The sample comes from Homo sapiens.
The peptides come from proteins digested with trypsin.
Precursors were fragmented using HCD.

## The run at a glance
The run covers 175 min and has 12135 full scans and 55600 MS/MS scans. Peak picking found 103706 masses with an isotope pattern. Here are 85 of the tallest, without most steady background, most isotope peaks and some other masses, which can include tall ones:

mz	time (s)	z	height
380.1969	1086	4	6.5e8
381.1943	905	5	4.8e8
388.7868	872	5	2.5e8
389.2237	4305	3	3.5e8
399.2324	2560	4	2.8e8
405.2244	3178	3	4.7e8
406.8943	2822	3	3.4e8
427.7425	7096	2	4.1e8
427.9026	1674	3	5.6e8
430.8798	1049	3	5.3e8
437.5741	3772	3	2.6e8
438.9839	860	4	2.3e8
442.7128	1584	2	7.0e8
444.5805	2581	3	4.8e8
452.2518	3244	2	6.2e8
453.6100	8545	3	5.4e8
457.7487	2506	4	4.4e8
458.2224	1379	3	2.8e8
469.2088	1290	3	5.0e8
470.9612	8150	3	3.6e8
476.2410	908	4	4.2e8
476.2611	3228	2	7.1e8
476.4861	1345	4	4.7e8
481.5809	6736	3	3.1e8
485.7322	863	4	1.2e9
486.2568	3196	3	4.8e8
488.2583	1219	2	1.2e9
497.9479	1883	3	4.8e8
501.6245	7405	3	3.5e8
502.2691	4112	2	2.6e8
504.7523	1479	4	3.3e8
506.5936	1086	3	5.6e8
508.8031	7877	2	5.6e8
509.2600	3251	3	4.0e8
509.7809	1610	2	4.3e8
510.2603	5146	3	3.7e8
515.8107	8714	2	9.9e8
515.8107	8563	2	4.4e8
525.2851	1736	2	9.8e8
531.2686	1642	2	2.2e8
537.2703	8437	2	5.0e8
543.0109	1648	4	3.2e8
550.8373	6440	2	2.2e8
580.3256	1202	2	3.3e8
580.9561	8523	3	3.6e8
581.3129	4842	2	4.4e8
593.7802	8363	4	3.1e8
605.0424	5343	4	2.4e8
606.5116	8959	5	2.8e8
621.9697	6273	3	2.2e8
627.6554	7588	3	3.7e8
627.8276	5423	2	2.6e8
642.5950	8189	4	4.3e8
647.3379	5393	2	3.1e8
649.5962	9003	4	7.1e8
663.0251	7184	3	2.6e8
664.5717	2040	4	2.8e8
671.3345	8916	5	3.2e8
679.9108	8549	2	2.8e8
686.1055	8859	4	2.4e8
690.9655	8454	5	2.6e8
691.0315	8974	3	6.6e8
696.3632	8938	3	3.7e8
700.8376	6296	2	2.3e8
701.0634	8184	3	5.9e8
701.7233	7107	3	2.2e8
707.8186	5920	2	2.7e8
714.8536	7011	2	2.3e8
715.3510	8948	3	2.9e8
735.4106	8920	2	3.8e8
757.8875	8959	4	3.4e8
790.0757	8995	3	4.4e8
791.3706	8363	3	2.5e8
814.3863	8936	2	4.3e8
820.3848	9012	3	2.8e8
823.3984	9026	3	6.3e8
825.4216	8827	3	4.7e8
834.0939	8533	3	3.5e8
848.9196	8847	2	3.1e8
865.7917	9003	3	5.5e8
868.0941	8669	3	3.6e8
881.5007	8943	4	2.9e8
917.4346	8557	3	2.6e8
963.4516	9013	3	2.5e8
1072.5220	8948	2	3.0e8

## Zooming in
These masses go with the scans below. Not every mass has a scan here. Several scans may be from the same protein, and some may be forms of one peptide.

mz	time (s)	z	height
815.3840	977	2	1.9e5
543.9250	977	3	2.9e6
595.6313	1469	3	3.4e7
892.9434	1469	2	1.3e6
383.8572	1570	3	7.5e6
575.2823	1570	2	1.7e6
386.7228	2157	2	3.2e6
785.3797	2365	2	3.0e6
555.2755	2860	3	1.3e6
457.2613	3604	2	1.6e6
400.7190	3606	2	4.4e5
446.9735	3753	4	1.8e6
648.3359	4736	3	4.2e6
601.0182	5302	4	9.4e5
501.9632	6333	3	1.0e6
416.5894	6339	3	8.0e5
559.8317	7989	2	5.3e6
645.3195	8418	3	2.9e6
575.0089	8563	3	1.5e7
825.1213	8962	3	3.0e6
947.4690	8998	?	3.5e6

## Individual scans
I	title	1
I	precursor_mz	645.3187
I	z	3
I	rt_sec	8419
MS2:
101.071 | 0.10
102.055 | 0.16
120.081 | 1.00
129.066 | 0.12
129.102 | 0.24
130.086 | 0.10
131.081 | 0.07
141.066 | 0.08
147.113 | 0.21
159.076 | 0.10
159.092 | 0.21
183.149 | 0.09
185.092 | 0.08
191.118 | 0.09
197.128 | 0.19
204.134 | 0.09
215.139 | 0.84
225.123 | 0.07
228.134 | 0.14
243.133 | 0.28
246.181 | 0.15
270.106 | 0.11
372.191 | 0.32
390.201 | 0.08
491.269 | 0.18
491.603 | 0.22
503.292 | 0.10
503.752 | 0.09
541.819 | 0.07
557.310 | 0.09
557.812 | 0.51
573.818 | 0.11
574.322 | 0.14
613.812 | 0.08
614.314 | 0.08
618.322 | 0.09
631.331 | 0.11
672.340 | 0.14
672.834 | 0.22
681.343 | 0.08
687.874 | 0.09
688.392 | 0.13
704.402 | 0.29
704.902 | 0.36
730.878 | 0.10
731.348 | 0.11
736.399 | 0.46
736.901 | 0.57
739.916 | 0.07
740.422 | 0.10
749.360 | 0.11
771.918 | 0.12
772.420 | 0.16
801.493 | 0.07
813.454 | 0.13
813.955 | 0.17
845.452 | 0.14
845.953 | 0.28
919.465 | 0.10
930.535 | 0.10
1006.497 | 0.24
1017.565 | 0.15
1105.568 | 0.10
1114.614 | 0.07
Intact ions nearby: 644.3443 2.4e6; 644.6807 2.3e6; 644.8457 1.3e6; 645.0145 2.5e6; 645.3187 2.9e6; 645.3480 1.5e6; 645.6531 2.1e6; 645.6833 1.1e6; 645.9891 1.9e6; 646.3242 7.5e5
Sequences that fit:
#1 ASEWVQQVSGLMDGKGGGK: very high
Fragment ions:
| m/z | ion |
|---|---|
| 101.071 | Q immonium |
| 102.055 | E immonium |
| 129.102 | y1-H2O |
| 130.086 | y1-NH3 |
| 131.081 | y3++ |
| 141.066 | b2-H2O |
| 147.113 | y1 |
| 159.076 | b2 |
| 159.092 | W immonium |
| 204.134 | y2 |
| 270.106 | b3-H2O |
| 503.292 | y6 |
| 503.752 | y11++ |
| 618.322 | y7 |
| 672.340 | y14-H2O++ |
| 672.834 | y14-NH3++ |
| 681.343 | y14++ |
| 730.878 | y15++ |
| 731.348 | y8-H2O |
| 749.360 | y8 |
| 919.465 | y10 |
| 1006.497 | y11 |
| 1105.568 | y12 |

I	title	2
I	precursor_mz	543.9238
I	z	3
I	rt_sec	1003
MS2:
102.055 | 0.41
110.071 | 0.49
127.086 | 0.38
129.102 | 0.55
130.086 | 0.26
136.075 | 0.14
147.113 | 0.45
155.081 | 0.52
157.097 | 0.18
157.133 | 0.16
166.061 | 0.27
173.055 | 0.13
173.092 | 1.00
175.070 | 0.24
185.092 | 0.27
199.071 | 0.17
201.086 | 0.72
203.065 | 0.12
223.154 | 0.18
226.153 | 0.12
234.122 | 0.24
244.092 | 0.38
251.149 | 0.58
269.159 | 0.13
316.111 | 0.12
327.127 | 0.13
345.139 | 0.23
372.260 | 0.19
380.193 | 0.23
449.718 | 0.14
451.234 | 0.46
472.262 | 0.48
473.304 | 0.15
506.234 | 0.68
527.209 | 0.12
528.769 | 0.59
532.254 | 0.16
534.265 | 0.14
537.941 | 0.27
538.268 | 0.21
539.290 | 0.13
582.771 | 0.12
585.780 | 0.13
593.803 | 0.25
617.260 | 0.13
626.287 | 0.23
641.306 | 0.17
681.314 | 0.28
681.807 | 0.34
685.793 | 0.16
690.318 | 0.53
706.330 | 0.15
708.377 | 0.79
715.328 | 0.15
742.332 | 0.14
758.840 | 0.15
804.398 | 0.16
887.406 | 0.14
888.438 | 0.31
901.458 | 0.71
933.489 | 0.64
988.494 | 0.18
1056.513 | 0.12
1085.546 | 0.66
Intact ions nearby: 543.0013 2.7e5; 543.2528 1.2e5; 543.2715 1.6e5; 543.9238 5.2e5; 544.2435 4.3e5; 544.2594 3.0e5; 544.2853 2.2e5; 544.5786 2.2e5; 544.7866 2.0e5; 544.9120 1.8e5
Sequences that fit:
#1 AEDGATPSPSN[+0.9840]ETPKK: high
Fragment ions:
| m/z | ion |
|---|---|
| 102.055 | E immonium |
| 129.102 | y1-H2O |
| 130.086 | y1-NH3 |
| 147.113 | y1 |
| 173.092 | a2 |
| 201.086 | b2 |
| 244.092 | DGA internal |
| 316.111 | b3 |
| 345.139 | DGAT internal |
| 372.260 | y3 |
| 451.234 | y8++ |
| 473.304 | y4 |
| 527.209 | b6-H2O |
| 534.265 | y10-H2O++ |
| 593.803 | y11++ |
| 706.330 | y14-H2O++ |
| 742.332 | b15++ |
| 804.398 | y7 |
| 901.458 | y8 |
| 988.494 | y9 |
| 1085.546 | y10 |

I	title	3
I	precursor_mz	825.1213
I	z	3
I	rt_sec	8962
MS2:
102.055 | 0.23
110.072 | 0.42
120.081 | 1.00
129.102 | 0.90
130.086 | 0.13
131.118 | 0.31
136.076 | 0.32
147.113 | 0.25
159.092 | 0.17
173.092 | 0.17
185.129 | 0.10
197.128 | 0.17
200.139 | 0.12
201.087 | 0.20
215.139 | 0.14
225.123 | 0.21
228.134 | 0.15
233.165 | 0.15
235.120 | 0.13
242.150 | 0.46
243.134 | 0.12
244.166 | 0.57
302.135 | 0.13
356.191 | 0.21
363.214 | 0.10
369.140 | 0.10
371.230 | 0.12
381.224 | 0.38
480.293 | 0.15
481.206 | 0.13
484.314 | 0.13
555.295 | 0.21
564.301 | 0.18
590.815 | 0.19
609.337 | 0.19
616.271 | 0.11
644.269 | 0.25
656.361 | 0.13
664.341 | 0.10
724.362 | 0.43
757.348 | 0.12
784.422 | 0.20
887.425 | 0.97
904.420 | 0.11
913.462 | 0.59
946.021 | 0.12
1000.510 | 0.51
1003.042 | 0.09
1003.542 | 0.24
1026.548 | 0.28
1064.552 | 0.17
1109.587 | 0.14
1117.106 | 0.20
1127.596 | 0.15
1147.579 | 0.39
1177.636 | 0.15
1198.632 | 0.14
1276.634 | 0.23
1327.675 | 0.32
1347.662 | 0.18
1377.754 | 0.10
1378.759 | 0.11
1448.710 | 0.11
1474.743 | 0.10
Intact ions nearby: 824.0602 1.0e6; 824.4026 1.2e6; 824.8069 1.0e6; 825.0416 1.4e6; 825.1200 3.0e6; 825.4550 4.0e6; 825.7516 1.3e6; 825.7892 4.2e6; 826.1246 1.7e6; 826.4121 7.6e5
Sequences that fit:
#1 LQNLDALTNLTVLSMQSNRLTK: high
Fragment ions:
| m/z | ion |
|---|---|
| 129.102 | y1-H2O |
| 130.086 | y1-NH3 |
| 147.113 | y1 |
| 225.123 | b2-NH3 |
| 242.150 | b2 |
| 356.191 | b3 |
| 1003.042 | y18++ |
| 1064.552 | y9 |
| 1177.636 | y10 |
| 1377.754 | y12 |
| 1378.759 | y12 13C |

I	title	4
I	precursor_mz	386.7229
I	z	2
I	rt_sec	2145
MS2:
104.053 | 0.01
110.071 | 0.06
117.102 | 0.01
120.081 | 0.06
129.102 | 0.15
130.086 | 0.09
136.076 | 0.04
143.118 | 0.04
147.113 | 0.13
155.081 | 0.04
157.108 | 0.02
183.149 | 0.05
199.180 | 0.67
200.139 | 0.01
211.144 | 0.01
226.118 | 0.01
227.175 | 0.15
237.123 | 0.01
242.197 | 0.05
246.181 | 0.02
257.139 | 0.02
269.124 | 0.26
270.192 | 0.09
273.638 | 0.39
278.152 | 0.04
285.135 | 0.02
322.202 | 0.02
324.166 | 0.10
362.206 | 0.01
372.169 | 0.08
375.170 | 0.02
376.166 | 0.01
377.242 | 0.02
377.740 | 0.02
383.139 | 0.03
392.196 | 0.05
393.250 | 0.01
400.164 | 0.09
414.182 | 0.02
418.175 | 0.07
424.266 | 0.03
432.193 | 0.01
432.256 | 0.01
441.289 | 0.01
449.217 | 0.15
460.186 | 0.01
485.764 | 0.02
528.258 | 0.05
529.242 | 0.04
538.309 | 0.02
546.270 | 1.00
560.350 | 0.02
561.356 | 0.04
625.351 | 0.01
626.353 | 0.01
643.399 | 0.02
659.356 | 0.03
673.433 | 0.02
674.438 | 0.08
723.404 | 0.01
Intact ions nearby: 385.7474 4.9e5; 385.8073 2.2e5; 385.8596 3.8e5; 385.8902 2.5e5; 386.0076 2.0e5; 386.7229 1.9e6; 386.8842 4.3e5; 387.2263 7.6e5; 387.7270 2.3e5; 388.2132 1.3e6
Sequences that fit:
#1 ILPGNMK: very high
Fragment ions:
| m/z | ion |
|---|---|
| 104.053 | M immonium |
| 129.102 | y1-H2O |
| 130.086 | y1-NH3 |
| 147.113 | y1 |
| 155.081 | PG internal |
| 183.149 | LP-CO internal |
| 199.180 | a2 |
| 211.144 | LP internal |
| 227.175 | b2 |
| 269.124 | PGN internal |
| 273.638 | y5++ |
| 278.152 | y2 |
| 375.170 | y3-NH3 |
| 392.196 | y3 |
| 400.164 | PGNM internal |
| 432.193 | y4-NH3 |
| 449.217 | y4 |
| 529.242 | y5-NH3 |
| 546.270 | y5 |
| 659.356 | y6 |

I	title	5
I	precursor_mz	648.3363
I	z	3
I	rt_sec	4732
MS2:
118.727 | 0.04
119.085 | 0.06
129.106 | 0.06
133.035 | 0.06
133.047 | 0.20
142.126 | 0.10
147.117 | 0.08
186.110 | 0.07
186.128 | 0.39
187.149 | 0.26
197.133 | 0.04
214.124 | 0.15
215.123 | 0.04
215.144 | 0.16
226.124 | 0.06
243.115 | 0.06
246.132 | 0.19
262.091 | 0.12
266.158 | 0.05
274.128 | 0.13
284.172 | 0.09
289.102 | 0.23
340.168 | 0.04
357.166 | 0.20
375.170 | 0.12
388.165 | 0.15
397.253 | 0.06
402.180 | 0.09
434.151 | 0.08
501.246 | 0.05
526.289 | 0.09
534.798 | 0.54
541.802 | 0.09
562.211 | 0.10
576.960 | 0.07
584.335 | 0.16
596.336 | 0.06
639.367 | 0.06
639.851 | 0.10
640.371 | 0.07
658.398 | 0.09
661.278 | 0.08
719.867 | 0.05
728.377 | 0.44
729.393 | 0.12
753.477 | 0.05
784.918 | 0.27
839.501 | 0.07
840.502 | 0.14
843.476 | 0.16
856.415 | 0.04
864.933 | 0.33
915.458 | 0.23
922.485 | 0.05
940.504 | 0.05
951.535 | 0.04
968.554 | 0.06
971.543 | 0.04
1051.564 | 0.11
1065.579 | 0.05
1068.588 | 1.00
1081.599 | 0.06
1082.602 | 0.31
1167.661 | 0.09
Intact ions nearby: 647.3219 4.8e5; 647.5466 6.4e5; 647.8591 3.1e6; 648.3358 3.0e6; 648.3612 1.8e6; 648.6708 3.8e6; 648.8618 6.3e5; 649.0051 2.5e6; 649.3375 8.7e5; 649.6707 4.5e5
Sequences that fit:
#1 ITC[+57.0215]LC[+57.0215]QVPQNAANRGLK: very high
Fragment ions:
| m/z | ion |
|---|---|
| 375.170 | b3 |
| 388.165 | C[+57.0215]QV internal |
| 402.180 | LC[+57.0215]Q internal |
| 434.151 | C[+57.0215]LC[+57.0215] internal |
| 501.246 | LC[+57.0215]QV internal |
| 526.289 | y10-NH3++ |
| 534.798 | y10++ |
| 562.211 | C[+57.0215]LC[+57.0215]Q internal |
| 576.960 | y15+++ |
| 584.335 | y11++ |
| 639.851 | y12-NH3++ |
| 658.398 | y6 |
| 719.867 | y13-NH3++ |
| 728.377 | y13++ |
| 784.918 | y14++ |
| 843.476 | y8 |
| 856.415 | y15-NH3++ |
| 864.933 | y15++ |
| 915.458 | y16++ |
| 971.543 | y9 |
| 1051.564 | y10-NH3 |
| 1068.588 | y10 |
| 1167.661 | y11 |

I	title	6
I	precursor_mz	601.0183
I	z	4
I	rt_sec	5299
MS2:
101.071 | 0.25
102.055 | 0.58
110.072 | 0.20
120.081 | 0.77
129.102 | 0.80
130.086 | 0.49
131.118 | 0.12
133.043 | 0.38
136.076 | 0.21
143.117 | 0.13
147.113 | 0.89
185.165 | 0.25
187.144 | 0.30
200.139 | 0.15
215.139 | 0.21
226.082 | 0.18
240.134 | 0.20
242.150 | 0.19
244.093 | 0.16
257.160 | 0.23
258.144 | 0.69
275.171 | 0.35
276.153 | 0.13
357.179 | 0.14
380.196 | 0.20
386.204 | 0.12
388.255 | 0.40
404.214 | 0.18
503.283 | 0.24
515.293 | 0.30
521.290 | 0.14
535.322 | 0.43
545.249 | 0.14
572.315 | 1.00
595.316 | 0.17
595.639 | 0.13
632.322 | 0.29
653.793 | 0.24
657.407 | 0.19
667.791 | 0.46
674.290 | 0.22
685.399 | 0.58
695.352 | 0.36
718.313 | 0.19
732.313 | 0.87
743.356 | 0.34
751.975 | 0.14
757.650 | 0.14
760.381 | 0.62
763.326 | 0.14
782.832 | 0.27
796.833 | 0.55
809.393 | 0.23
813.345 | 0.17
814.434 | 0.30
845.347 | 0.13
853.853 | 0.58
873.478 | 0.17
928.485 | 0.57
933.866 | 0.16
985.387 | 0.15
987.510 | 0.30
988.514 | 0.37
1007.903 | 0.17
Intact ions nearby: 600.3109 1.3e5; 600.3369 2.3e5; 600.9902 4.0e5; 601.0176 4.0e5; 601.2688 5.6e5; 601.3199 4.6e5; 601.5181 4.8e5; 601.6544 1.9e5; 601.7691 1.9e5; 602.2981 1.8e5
Sequences that fit:
#1 LC[+57.0215]RDELC[+57.0215]RC[+57.0215]AEENC[+57.0215]FIQK: very high
Fragment ions:
| m/z | ion |
|---|---|
| 101.071 | Q immonium |
| 102.055 | E immonium |
| 120.081 | F immonium |
| 129.102 | y1-H2O |
| 130.086 | y1-NH3 |
| 133.043 | C(cam) immonium |
| 147.113 | y1 |
| 257.160 | y2-H2O |
| 258.144 | y2-NH3 |
| 275.171 | y2 |
| 388.255 | y3 |
| 535.322 | y4 |
| 545.249 | b4 |
| 667.791 | b10++ |
| 674.290 | b5 |
| 695.352 | y5 |
| 732.313 | b11++ |
| 763.326 | y17+++ |
| 796.833 | b12++ |
| 809.393 | y6 |
| 845.347 | b13-NH3++ |
| 853.853 | b13++ |
| 933.866 | b14++ |
Likely interfering peptide: RSSAIGIENIQEVQEK [z=3] - y2 276.153, y3 404.214, y4 503.283, b5 515.293, b6 572.315, y5 632.322, b7 685.399, y6 760.381, b9 928.485, y8 987.510

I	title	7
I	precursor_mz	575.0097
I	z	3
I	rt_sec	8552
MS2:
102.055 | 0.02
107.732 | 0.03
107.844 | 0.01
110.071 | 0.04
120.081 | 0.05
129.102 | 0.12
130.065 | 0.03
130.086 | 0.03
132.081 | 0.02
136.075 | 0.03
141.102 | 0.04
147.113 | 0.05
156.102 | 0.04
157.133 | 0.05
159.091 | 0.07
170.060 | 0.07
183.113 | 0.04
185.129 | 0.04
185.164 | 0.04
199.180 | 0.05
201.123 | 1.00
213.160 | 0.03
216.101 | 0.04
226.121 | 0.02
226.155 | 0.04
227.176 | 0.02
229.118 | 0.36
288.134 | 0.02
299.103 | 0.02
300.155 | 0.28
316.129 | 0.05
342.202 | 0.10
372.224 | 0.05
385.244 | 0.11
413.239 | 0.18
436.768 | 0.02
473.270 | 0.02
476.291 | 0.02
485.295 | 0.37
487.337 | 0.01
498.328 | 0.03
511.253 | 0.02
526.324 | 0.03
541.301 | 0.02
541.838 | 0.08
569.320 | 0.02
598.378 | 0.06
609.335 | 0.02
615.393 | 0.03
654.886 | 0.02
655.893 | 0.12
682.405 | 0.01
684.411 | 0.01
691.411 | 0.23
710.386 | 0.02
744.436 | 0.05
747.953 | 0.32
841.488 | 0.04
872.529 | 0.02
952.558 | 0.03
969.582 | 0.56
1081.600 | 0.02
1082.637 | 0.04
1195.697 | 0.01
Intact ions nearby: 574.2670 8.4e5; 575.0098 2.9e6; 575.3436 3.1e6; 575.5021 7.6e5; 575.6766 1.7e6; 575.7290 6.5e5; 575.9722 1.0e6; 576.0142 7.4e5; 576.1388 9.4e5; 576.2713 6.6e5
Sequences that fit:
#1 DILADLIPKEQARIK: very high
Fragment ions:
| m/z | ion |
|---|---|
| 102.055 | E immonium |
| 129.102 | y1-H2O |
| 130.086 | y1-NH3 |
| 147.113 | y1 |
| 157.133 | LA-CO internal |
| 185.129 | LA internal |
| 199.180 | IL-CO internal |
| 201.123 | a2 |
| 226.155 | PK internal |
| 227.176 | IL internal |
| 229.118 | b2 |
| 300.155 | LAD internal |
| 342.202 | b3 |
| 385.244 | a4 |
| 413.239 | b4 |
| 436.768 | y7++ |
| 476.291 | y8-H2O++ |
| 485.295 | y8++ |
| 487.337 | y4 |
| 541.838 | y9++ |
| 598.378 | y10++ |
| 615.393 | y5 |
| 655.893 | y11++ |
| 682.405 | y12-H2O++ |
| 691.411 | y12++ |
| 744.436 | y6 |
| 747.953 | y13++ |
| 872.529 | y7 |
| 952.558 | y8-NH3 |
| 969.582 | y8 |

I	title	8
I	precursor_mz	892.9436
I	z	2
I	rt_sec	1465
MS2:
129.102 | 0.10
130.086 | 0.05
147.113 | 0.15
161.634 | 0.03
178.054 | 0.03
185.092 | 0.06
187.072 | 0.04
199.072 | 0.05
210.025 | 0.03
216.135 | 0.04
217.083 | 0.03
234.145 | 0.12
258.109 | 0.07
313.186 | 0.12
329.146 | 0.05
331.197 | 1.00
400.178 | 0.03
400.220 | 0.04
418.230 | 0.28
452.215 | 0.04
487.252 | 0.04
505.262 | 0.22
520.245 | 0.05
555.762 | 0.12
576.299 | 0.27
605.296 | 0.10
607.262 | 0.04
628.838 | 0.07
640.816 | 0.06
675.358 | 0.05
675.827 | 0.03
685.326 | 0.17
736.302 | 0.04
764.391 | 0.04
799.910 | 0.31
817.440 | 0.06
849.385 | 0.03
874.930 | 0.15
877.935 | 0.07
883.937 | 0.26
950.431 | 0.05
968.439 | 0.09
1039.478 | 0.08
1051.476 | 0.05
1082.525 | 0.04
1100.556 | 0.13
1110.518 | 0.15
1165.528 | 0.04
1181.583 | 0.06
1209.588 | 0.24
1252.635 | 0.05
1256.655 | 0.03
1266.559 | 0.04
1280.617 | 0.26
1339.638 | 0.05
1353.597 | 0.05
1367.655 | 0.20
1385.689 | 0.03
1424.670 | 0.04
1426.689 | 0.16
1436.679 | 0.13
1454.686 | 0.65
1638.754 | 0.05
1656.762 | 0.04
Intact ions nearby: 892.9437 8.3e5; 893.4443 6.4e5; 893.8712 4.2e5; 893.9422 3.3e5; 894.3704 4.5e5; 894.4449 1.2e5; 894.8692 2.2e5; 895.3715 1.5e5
Sequences that fit:
#1 GEAAAERPGEAAVASSPSK: very high
Fragment ions:
| m/z | ion |
|---|---|
| 129.102 | y1-H2O |
| 130.086 | y1-NH3 |
| 147.113 | y1 |
| 185.092 | SP internal |
| 187.072 | b2 |
| 216.135 | y2-H2O |
| 234.145 | y2 |
| 258.109 | b3 |
| 313.186 | y3-H2O |
| 329.146 | b4 |
| 331.197 | y3 |
| 400.178 | b5 |
| 400.220 | y4-H2O |
| 418.230 | y4 |
| 487.252 | y5-H2O |
| 505.262 | y5 |
| 520.245 | b11++ |
| 555.762 | b12++ |
| 576.299 | y6 |
| 605.296 | b13++ |
| 628.838 | y13++ |
| 640.816 | b14++ |
| 685.326 | b7 |
| 764.391 | y16++ |
| 799.910 | y17++ |
| 817.440 | y9 |
| 883.937 | prec-H2O++ |
| 950.431 | b10-H2O |
| 968.439 | b10 |
| 1039.478 | b11 |
| 1082.525 | a12 |
| 1100.556 | y12 |
| 1110.518 | b12 |
| 1181.583 | a13 |
| 1209.588 | b13 |
| 1252.635 | a14 |
| 1256.655 | y13 |
| 1280.617 | b14 |
| 1367.655 | b15 |
| 1385.689 | y14 |
| 1426.689 | a16 |
| 1436.679 | b16-H2O |
| 1454.686 | b16 |

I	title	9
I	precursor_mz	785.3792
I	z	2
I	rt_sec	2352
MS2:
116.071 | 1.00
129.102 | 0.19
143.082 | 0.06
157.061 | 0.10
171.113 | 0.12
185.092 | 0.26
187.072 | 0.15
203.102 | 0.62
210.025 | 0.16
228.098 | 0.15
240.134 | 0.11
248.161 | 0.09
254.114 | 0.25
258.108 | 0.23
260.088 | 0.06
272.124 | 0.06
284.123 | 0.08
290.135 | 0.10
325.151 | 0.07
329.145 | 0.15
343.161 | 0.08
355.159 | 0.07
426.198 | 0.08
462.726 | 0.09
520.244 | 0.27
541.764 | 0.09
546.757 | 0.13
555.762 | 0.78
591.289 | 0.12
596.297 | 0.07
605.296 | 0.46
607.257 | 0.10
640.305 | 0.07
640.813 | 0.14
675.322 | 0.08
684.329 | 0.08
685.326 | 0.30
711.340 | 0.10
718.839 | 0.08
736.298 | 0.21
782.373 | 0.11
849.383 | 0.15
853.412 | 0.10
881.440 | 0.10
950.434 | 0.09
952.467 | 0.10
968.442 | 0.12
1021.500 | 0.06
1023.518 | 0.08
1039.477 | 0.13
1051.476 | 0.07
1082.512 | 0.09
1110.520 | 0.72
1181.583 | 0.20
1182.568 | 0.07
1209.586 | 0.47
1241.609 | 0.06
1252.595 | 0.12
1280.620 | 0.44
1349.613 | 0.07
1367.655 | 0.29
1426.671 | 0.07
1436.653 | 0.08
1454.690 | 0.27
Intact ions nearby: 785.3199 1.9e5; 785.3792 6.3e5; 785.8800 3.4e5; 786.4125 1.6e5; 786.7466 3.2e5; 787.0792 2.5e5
Against scan 8, this peptide measures about 215.13 Da lighter. Shared peaks include scan 8's b12, b12++, b13, b13++, b14, b14++, b15 and b16. Moved by the same mass: that scan's y3 to 116.071 (y1 here), y4 to 203.102 (y2 here), y5 to 290.135 (y3 here).
Sequences that fit:
#1 GEAAAERPGEAAVASSP: very high
Fragment ions:
| m/z | ion |
|---|---|
| 116.071 | y1 |
| 143.082 | AA internal |
| 171.113 | AV internal |
| 185.092 | y2-H2O |
| 187.072 | b2 |
| 203.102 | y2 |
| 258.108 | b3 |
| 272.124 | y3-H2O |
| 284.123 | PGE internal |
| 290.135 | y3 |
| 329.145 | b4 |
| 343.161 | y4-H2O |
| 355.159 | PGEA internal |
| 426.198 | PGEAA internal |
| 520.244 | b11++ |
| 546.757 | b12-H2O++ |
| 555.762 | b12++ |
| 596.297 | b13-H2O++ |
| 605.296 | b13++ |
| 640.813 | b14++ |
| 675.322 | b15-H2O++ |
| 684.329 | b15++ |
| 685.326 | b7 |
| 718.839 | b16-H2O++ |
| 782.373 | b8 |
| 950.434 | b10-H2O |
| 968.442 | b10 |
| 1023.518 | y11-H2O |
| 1039.477 | b11 |
| 1110.520 | b12 |
| 1181.583 | a13 |
| 1209.586 | b13 |
| 1241.609 | y13 |
| 1280.620 | b14 |
| 1367.655 | b15 |
| 1454.690 | b16 |

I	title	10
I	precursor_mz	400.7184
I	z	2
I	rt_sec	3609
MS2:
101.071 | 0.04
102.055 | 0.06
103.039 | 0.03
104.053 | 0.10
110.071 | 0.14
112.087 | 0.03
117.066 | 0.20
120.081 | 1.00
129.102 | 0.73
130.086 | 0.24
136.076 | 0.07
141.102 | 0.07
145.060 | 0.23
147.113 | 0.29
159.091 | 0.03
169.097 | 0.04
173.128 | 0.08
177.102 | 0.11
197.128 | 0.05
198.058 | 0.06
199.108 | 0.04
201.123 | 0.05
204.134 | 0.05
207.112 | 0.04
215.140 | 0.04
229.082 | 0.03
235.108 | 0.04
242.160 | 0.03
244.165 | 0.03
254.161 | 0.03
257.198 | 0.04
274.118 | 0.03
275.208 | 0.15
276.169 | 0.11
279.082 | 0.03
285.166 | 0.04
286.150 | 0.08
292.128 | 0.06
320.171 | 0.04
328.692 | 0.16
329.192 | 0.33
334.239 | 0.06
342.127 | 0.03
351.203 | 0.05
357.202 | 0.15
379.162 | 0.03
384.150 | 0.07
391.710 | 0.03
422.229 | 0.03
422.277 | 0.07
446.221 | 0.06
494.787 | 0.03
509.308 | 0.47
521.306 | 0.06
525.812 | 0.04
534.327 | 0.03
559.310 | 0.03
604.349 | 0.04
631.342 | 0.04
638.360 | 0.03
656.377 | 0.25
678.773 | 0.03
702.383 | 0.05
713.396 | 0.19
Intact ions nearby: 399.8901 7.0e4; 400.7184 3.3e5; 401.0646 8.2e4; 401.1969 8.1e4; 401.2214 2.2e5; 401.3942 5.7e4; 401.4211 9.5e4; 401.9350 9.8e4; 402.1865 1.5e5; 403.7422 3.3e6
Sequences that fit:
#1 SGFSFKK: very high
Fragment ions:
| m/z | ion |
|---|---|
| 117.066 | a2 |
| 120.081 | F immonium |
| 129.102 | y1-H2O |
| 130.086 | y1-NH3 |
| 145.060 | b2 |
| 147.113 | y1 |
| 207.112 | FS-CO internal |
| 235.108 | FS internal |
| 257.198 | y2-H2O |
| 274.118 | b3-H2O |
| 275.208 | y2 |
| 276.169 | FK internal |
| 292.128 | b3 |
| 328.692 | y5++ |
| 357.202 | y6++ |
| 379.162 | b4 |
| 391.710 | prec-H2O++ |
| 422.277 | y3 |
| 509.308 | y4 |
| 638.360 | y5-H2O |
| 656.377 | y5 |
| 713.396 | y6 |

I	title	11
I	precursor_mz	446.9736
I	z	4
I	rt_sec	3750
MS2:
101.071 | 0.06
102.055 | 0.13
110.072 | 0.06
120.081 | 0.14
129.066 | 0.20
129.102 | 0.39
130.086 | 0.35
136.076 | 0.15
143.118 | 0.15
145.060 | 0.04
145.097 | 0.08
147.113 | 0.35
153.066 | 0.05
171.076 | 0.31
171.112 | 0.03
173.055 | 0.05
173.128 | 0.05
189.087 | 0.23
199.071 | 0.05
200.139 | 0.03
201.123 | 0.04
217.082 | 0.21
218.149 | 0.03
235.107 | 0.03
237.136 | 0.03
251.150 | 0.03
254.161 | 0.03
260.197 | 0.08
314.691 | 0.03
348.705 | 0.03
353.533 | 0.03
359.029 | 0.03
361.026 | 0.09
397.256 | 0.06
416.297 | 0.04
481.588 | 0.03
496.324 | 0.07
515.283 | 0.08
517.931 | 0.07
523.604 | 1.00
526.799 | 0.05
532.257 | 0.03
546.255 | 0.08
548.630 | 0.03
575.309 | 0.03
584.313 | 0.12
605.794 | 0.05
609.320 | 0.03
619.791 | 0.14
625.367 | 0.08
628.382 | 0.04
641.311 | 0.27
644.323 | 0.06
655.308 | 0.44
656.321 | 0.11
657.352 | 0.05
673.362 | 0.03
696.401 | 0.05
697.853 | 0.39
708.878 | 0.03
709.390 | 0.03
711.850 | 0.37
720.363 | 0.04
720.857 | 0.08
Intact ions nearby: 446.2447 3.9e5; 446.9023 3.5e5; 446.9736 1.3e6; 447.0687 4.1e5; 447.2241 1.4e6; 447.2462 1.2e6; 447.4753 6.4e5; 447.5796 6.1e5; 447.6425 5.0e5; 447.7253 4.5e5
Sequences that fit:
#1 TDPRYTC[+57.0215]QREFALK: low
Fragment ions:
| m/z | ion |
|---|---|
| 101.071 | Q immonium |
| 102.055 | E immonium |
| 120.081 | F immonium |
| 129.102 | y1-H2O |
| 130.086 | y1-NH3 |
| 136.076 | Y immonium |
| 147.113 | y1 |
| 189.087 | a2 |
| 199.071 | b2-H2O |
| 217.082 | b2 |
| 260.197 | y2 |
| 523.604 | y12+++ |
Likely interfering peptide: KSLADEAEVHLK [z=3] - y3 397.256, y4 496.324, b5 515.283, y5 625.367, b6 644.323, y6 696.401

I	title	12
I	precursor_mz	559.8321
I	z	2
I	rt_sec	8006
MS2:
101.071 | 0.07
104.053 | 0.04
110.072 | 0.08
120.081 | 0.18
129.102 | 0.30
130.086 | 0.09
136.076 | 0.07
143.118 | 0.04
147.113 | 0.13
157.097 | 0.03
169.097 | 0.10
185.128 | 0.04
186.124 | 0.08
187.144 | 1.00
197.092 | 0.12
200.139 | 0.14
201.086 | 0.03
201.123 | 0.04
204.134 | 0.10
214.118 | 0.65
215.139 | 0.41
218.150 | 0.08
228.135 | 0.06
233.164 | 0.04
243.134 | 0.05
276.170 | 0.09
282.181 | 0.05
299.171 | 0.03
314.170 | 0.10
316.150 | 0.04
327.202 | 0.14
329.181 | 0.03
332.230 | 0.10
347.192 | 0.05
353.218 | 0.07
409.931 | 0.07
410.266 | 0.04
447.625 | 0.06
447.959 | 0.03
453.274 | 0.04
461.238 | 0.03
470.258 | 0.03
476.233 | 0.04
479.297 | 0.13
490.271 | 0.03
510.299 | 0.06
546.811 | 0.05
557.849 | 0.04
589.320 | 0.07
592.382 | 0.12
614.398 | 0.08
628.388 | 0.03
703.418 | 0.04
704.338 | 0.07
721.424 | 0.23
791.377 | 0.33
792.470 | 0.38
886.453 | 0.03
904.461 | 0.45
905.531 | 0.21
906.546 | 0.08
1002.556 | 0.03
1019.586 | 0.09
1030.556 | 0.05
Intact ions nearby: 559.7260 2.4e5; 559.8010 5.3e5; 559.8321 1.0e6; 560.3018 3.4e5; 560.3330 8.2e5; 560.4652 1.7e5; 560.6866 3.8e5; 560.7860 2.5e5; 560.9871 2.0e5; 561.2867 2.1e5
Sequences that fit:
#1 VNLAELFKGK: very high
Fragment ions:
| m/z | ion |
|---|---|
| 120.081 | F immonium |
| 129.102 | y1-H2O |
| 130.086 | y1-NH3 |
| 147.113 | y1 |
| 186.124 | a2 |
| 197.092 | b2-NH3 |
| 204.134 | y2 |
| 214.118 | b2 |
| 299.171 | NLA internal |
| 314.170 | LAE internal |
| 327.202 | b3 |
| 332.230 | y3 |
| 453.274 | y8++ |
| 461.238 | AELF internal |
| 479.297 | y4 |
| 510.299 | y9++ |
| 592.382 | y5 |
| 703.418 | y6-H2O |
| 721.424 | y6 |
| 792.470 | y7 |
| 1002.556 | y9-NH3 |
| 1019.586 | y9 |

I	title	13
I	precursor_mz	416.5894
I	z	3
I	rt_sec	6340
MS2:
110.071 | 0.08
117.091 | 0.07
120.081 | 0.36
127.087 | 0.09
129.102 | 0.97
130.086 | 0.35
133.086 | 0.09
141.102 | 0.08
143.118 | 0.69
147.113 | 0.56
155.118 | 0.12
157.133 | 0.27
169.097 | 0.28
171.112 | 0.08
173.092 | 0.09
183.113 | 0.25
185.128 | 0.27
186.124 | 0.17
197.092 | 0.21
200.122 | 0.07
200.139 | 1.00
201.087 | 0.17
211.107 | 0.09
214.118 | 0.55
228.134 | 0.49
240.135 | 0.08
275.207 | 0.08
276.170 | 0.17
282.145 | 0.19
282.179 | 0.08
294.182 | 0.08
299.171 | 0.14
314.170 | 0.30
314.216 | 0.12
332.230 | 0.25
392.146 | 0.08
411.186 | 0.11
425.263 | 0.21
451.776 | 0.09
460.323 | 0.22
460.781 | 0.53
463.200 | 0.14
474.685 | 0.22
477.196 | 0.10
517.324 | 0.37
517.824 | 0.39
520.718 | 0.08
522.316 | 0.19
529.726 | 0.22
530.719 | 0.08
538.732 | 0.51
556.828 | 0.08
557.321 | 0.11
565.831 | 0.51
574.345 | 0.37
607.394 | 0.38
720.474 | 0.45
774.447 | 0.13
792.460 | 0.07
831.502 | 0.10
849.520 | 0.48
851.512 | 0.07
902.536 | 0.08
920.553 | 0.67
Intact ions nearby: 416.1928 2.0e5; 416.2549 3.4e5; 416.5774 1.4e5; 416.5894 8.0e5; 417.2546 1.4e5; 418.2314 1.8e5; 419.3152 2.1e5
Sequences that fit:
#1 VNLAELFKGKK with an M+1 precursor: very high
Fragment ions:
| m/z | ion |
|---|---|
| 120.081 | F immonium |
| 129.102 | y1-H2O |
| 130.086 | y1-NH3 |
| 147.113 | y1 |
| 157.133 | LA-CO internal |
| 173.092 | AE-CO internal |
| 185.128 | LA internal |
| 186.124 | a2 |
| 197.092 | b2-NH3 |
| 200.139 | NL-CO internal |
| 201.087 | AE internal |
| 214.118 | b2 |
| 228.134 | NL internal |
| 275.207 | y2 |
| 276.170 | FK internal |
| 299.171 | NLA internal |
| 314.170 | LAE internal |
| 314.216 | y3-H2O |
| 332.230 | y3 |
| 425.263 | y7++ |
| 451.776 | y8-H2O++ |
| 460.323 | y4 |
| 460.781 | y8++ |
| 517.324 | y9++ |
| 517.824 | y9++ 13C |
| 565.831 | y10-NH3++ |
| 574.345 | y10++ |
| 607.394 | y5 |
| 720.474 | y6 |
| 831.502 | y7-H2O |
| 849.520 | y7 |
| 902.536 | y8-H2O |
| 920.553 | y8 |

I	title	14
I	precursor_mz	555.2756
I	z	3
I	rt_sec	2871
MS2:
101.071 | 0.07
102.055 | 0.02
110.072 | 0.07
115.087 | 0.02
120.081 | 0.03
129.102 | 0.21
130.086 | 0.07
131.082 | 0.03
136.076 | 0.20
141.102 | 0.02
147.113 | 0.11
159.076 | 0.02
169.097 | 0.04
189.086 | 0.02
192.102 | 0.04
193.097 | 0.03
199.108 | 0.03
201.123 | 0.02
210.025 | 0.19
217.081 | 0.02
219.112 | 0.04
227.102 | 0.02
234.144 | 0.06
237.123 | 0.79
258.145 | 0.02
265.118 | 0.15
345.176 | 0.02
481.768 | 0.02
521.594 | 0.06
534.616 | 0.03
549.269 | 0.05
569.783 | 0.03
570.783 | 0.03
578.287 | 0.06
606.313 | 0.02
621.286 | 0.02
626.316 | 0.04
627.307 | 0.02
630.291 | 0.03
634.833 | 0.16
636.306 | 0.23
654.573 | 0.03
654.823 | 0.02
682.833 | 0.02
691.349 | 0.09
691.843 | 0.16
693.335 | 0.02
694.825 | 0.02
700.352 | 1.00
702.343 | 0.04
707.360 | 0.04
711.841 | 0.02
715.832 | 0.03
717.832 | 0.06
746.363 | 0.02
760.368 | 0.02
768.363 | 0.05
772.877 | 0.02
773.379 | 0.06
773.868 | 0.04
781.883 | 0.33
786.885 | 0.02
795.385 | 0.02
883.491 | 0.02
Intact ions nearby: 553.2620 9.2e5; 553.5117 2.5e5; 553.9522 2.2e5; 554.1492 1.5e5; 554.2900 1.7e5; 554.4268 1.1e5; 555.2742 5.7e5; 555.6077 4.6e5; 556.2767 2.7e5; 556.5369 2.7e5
Sequences that fit:
#1 TYMLREYTSRESK: very high
Fragment ions:
| m/z | ion |
|---|---|
| 102.055 | E immonium |
| 129.102 | y1-H2O |
| 130.086 | y1-NH3 |
| 136.076 | Y immonium |
| 147.113 | y1 |
| 189.086 | TS internal |
| 217.081 | ES internal |
| 234.144 | y2 |
| 237.123 | a2 |
| 265.118 | b2 |
| 345.176 | y3-H2O |
| 521.594 | y12+++ |
| 549.269 | prec-H2O+++ |
| 569.783 | y9-NH3++ |
| 578.287 | y9++ |
| 606.313 | y5 |
| 626.316 | y10-NH3++ |
| 634.833 | y10++ |
| 691.349 | y11-H2O++ |
| 691.843 | y11-NH3++ |
| 700.352 | y11++ |
| 707.360 | y6 |
| 715.832 | b11++ |
| 772.877 | y12-H2O++ |
| 773.379 | y12-NH3++ |
| 781.883 | y12++ |

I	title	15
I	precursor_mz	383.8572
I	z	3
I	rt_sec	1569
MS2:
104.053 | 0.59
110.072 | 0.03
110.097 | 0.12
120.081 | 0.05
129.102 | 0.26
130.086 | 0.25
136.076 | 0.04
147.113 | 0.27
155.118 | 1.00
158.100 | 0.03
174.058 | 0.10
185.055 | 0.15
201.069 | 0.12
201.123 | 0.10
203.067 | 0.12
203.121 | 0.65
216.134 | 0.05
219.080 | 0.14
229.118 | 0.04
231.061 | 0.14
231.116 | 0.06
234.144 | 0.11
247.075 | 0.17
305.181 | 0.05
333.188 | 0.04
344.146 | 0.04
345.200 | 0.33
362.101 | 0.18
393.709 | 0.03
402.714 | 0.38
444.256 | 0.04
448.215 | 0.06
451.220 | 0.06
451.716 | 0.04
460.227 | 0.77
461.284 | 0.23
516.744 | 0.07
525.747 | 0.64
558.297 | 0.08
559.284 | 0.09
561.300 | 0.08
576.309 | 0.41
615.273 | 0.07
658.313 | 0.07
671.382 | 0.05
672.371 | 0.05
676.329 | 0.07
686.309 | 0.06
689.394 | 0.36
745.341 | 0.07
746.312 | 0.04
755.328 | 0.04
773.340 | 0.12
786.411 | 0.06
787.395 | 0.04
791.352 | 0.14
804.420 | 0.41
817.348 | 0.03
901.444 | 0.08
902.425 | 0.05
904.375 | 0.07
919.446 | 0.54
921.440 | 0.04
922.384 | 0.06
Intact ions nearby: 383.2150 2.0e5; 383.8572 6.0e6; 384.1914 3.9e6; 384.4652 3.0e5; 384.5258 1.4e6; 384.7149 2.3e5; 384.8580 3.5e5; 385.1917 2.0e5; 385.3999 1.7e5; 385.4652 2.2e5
Sequences that fit:
#1 VMDDLDRASK: very high
Fragment ions:
| m/z | ion |
|---|---|
| 104.053 | M immonium |
| 129.102 | y1-H2O |
| 130.086 | y1-NH3 |
| 147.113 | y1 |
| 201.123 | DL-CO internal |
| 203.067 | DD-CO internal |
| 203.121 | a2 |
| 216.134 | y2-H2O |
| 219.080 | MD-CO internal |
| 229.118 | DL internal |
| 231.061 | DD internal |
| 231.116 | b2 |
| 234.144 | y2 |
| 247.075 | MD internal |
| 305.181 | y3 |
| 344.146 | DDL internal |
| 345.200 | y6++ |
| 362.101 | MDD internal |
| 393.709 | y7-H2O++ |
| 402.714 | y7++ |
| 444.256 | y4-NH3 |
| 451.220 | y8-H2O++ |
| 451.716 | y8-NH3++ |
| 460.227 | y8++ |
| 461.284 | y4 |
| 516.744 | y9-H2O++ |
| 525.747 | y9++ |
| 558.297 | y5-H2O |
| 559.284 | y5-NH3 |
| 576.309 | y5 |
| 671.382 | y6-H2O |
| 672.371 | y6-NH3 |
| 689.394 | y6 |
| 786.411 | y7-H2O |
| 787.395 | y7-NH3 |
| 804.420 | y7 |
| 901.444 | y8-H2O |
| 902.425 | y8-NH3 |
| 919.446 | y8 |

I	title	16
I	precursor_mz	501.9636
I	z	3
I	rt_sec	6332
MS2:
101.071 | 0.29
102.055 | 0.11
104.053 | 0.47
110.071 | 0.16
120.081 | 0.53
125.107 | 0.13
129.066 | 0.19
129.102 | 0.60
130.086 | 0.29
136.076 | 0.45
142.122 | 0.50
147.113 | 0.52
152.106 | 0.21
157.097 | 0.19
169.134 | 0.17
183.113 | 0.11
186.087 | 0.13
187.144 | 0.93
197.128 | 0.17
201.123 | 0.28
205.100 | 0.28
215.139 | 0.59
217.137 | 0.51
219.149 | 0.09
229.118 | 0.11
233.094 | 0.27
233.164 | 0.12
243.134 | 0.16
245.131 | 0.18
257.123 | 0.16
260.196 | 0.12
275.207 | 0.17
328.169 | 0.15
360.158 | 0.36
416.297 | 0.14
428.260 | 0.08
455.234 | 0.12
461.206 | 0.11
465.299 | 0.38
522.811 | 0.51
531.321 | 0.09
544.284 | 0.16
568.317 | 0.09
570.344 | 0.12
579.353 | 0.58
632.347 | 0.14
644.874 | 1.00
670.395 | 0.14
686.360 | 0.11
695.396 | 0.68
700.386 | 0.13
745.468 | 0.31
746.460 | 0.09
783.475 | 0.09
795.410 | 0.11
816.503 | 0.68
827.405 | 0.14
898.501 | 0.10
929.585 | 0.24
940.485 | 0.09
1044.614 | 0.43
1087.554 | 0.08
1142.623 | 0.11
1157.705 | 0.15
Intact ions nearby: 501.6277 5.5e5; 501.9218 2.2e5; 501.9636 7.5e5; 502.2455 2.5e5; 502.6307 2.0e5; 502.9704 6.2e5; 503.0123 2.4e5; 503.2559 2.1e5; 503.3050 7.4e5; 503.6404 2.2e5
Sequences that fit:
#1 LTMLDIASNRIKK with an M+1 precursor: very high
Fragment ions:
| m/z | ion |
|---|---|
| 104.053 | M immonium |
| 129.102 | y1-H2O |
| 130.086 | y1-NH3 |
| 147.113 | y1 |
| 187.144 | a2 |
| 197.128 | b2-H2O |
| 201.123 | LD-CO internal |
| 205.100 | TM-CO internal |
| 215.139 | b2 |
| 217.137 | ML-CO internal |
| 229.118 | LD internal |
| 233.094 | TM internal |
| 245.131 | ML internal |
| 275.207 | y2 |
| 328.169 | b3-H2O |
| 360.158 | MLD internal |
| 461.206 | TMLD internal |
| 465.299 | y8++ |
| 522.811 | y9++ |
| 570.344 | y10-H2O++ |
| 579.353 | y10++ |
| 644.874 | y11++ |
| 695.396 | y12++ |
| 745.468 | y6 |
| 816.503 | y7 |
| 929.585 | y8 |
| 1044.614 | y9 |
| 1157.705 | y10 |

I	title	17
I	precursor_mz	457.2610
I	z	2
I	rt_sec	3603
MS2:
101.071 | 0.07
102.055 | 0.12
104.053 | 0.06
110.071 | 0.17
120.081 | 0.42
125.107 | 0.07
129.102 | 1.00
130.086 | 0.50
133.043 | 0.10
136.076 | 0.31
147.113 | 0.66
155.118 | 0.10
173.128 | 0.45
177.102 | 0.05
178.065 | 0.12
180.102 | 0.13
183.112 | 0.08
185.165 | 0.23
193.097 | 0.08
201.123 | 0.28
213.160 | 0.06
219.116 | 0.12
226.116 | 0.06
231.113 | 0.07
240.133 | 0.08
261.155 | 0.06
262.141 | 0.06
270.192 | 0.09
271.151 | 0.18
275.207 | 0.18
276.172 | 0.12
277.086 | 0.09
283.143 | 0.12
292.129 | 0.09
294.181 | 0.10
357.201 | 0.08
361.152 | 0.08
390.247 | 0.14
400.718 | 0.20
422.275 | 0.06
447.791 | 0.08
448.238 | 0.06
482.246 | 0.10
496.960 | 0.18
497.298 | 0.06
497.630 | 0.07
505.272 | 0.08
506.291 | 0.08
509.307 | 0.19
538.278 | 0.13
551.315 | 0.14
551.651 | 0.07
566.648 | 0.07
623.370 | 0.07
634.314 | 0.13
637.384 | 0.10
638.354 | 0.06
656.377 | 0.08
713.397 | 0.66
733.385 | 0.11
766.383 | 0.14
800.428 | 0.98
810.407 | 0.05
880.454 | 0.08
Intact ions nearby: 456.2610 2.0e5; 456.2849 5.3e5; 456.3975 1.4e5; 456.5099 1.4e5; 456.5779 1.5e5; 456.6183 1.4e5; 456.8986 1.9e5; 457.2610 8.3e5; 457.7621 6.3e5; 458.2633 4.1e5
Against scan 10, the neutral mass is about 113.09 Da heavier. Recurring here: that scan's y1, y2, y3, y4, y5, y6 and y6++.
Sequences that fit:
#1 LSGFSFKK: very high
Fragment ions:
| m/z | ion |
|---|---|
| 120.081 | F immonium |
| 129.102 | y1-H2O |
| 130.086 | y1-NH3 |
| 147.113 | y1 |
| 173.128 | a2 |
| 183.112 | b2-H2O |
| 201.123 | b2 |
| 240.133 | b3-H2O |
| 275.207 | y2 |
| 276.172 | FK internal |
| 292.129 | SGF internal |
| 357.201 | y6++ |
| 400.718 | y7++ |
| 422.275 | y3 |
| 509.307 | y4 |
| 656.377 | y5 |
| 713.397 | y6 |
| 800.428 | y7 |

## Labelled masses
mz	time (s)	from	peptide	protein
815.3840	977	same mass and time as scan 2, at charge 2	AEDGATPSPSN[+0.9840]ETPKK	MARCKS
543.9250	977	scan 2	AEDGATPSPSN[+0.9840]ETPKK	MARCKS
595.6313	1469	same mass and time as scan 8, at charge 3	GEAAAERPGEAAVASSPSK	MARCKS
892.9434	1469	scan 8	GEAAAERPGEAAVASSPSK	MARCKS
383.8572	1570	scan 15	VMDDLDRASK	AARS1
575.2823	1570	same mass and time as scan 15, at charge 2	VMDDLDRASK	AARS1
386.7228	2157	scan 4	ILPGNMK	AARS1
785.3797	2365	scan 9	GEAAAERPGEAAVASSP	MARCKS
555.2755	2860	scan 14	TYMLREYTSRESK	TIPRL
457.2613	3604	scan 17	LSGFSFKK	MARCKS
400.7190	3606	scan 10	SGFSFKK	MARCKS
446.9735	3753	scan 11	TDPRYTC[+57.0215]QREFALK (uncertain)	CS, if the peptide is right
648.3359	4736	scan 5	ITC[+57.0215]LC[+57.0215]QVPQNAANRGLK	AARS1
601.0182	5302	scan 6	LC[+57.0215]RDELC[+57.0215]RC[+57.0215]AEENC[+57.0215]FIQK	C3
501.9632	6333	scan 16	LTMLDIASNRIKK with an M+1 precursor	PPP1R7
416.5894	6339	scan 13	VNLAELFKGKK with an M+1 precursor	PRDX5
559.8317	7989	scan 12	VNLAELFKGK	PRDX5
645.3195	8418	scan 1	ASEWVQQVSGLMDGKGGGK	AARS1
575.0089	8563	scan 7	DILADLIPKEQARIK	CS
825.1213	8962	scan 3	LQNLDALTNLTVLSMQSNRLTK	PPP1R7
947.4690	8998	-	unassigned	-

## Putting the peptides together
- Scans 1, 4, 5 and 15: 4 peptides of Alanine--tRNA ligase, cytoplasmic (AARS1, P49588). These scans cover residues 166-172, 825-834 and 899-934 of its 968 residues.
- Scans 2, 8, 9, 10 and 17: 5 peptides of Myristoylated alanine-rich C-kinase substrate (MARCKS, P29966). These scans cover residues 12-30, 138-153 and 166-173 of its 332 residues.
- Scans 3 and 16: 2 peptides of Protein phosphatase 1 regulatory subunit 7 (PPP1R7, Q15435). These scans cover residues 223-244 and 276-288 of its 360 residues.
- Scans 12 and 13: 2 peptides of Peroxiredoxin-5, mitochondrial (PRDX5, P30044). These scans cover residues 76-86 of its 214 residues.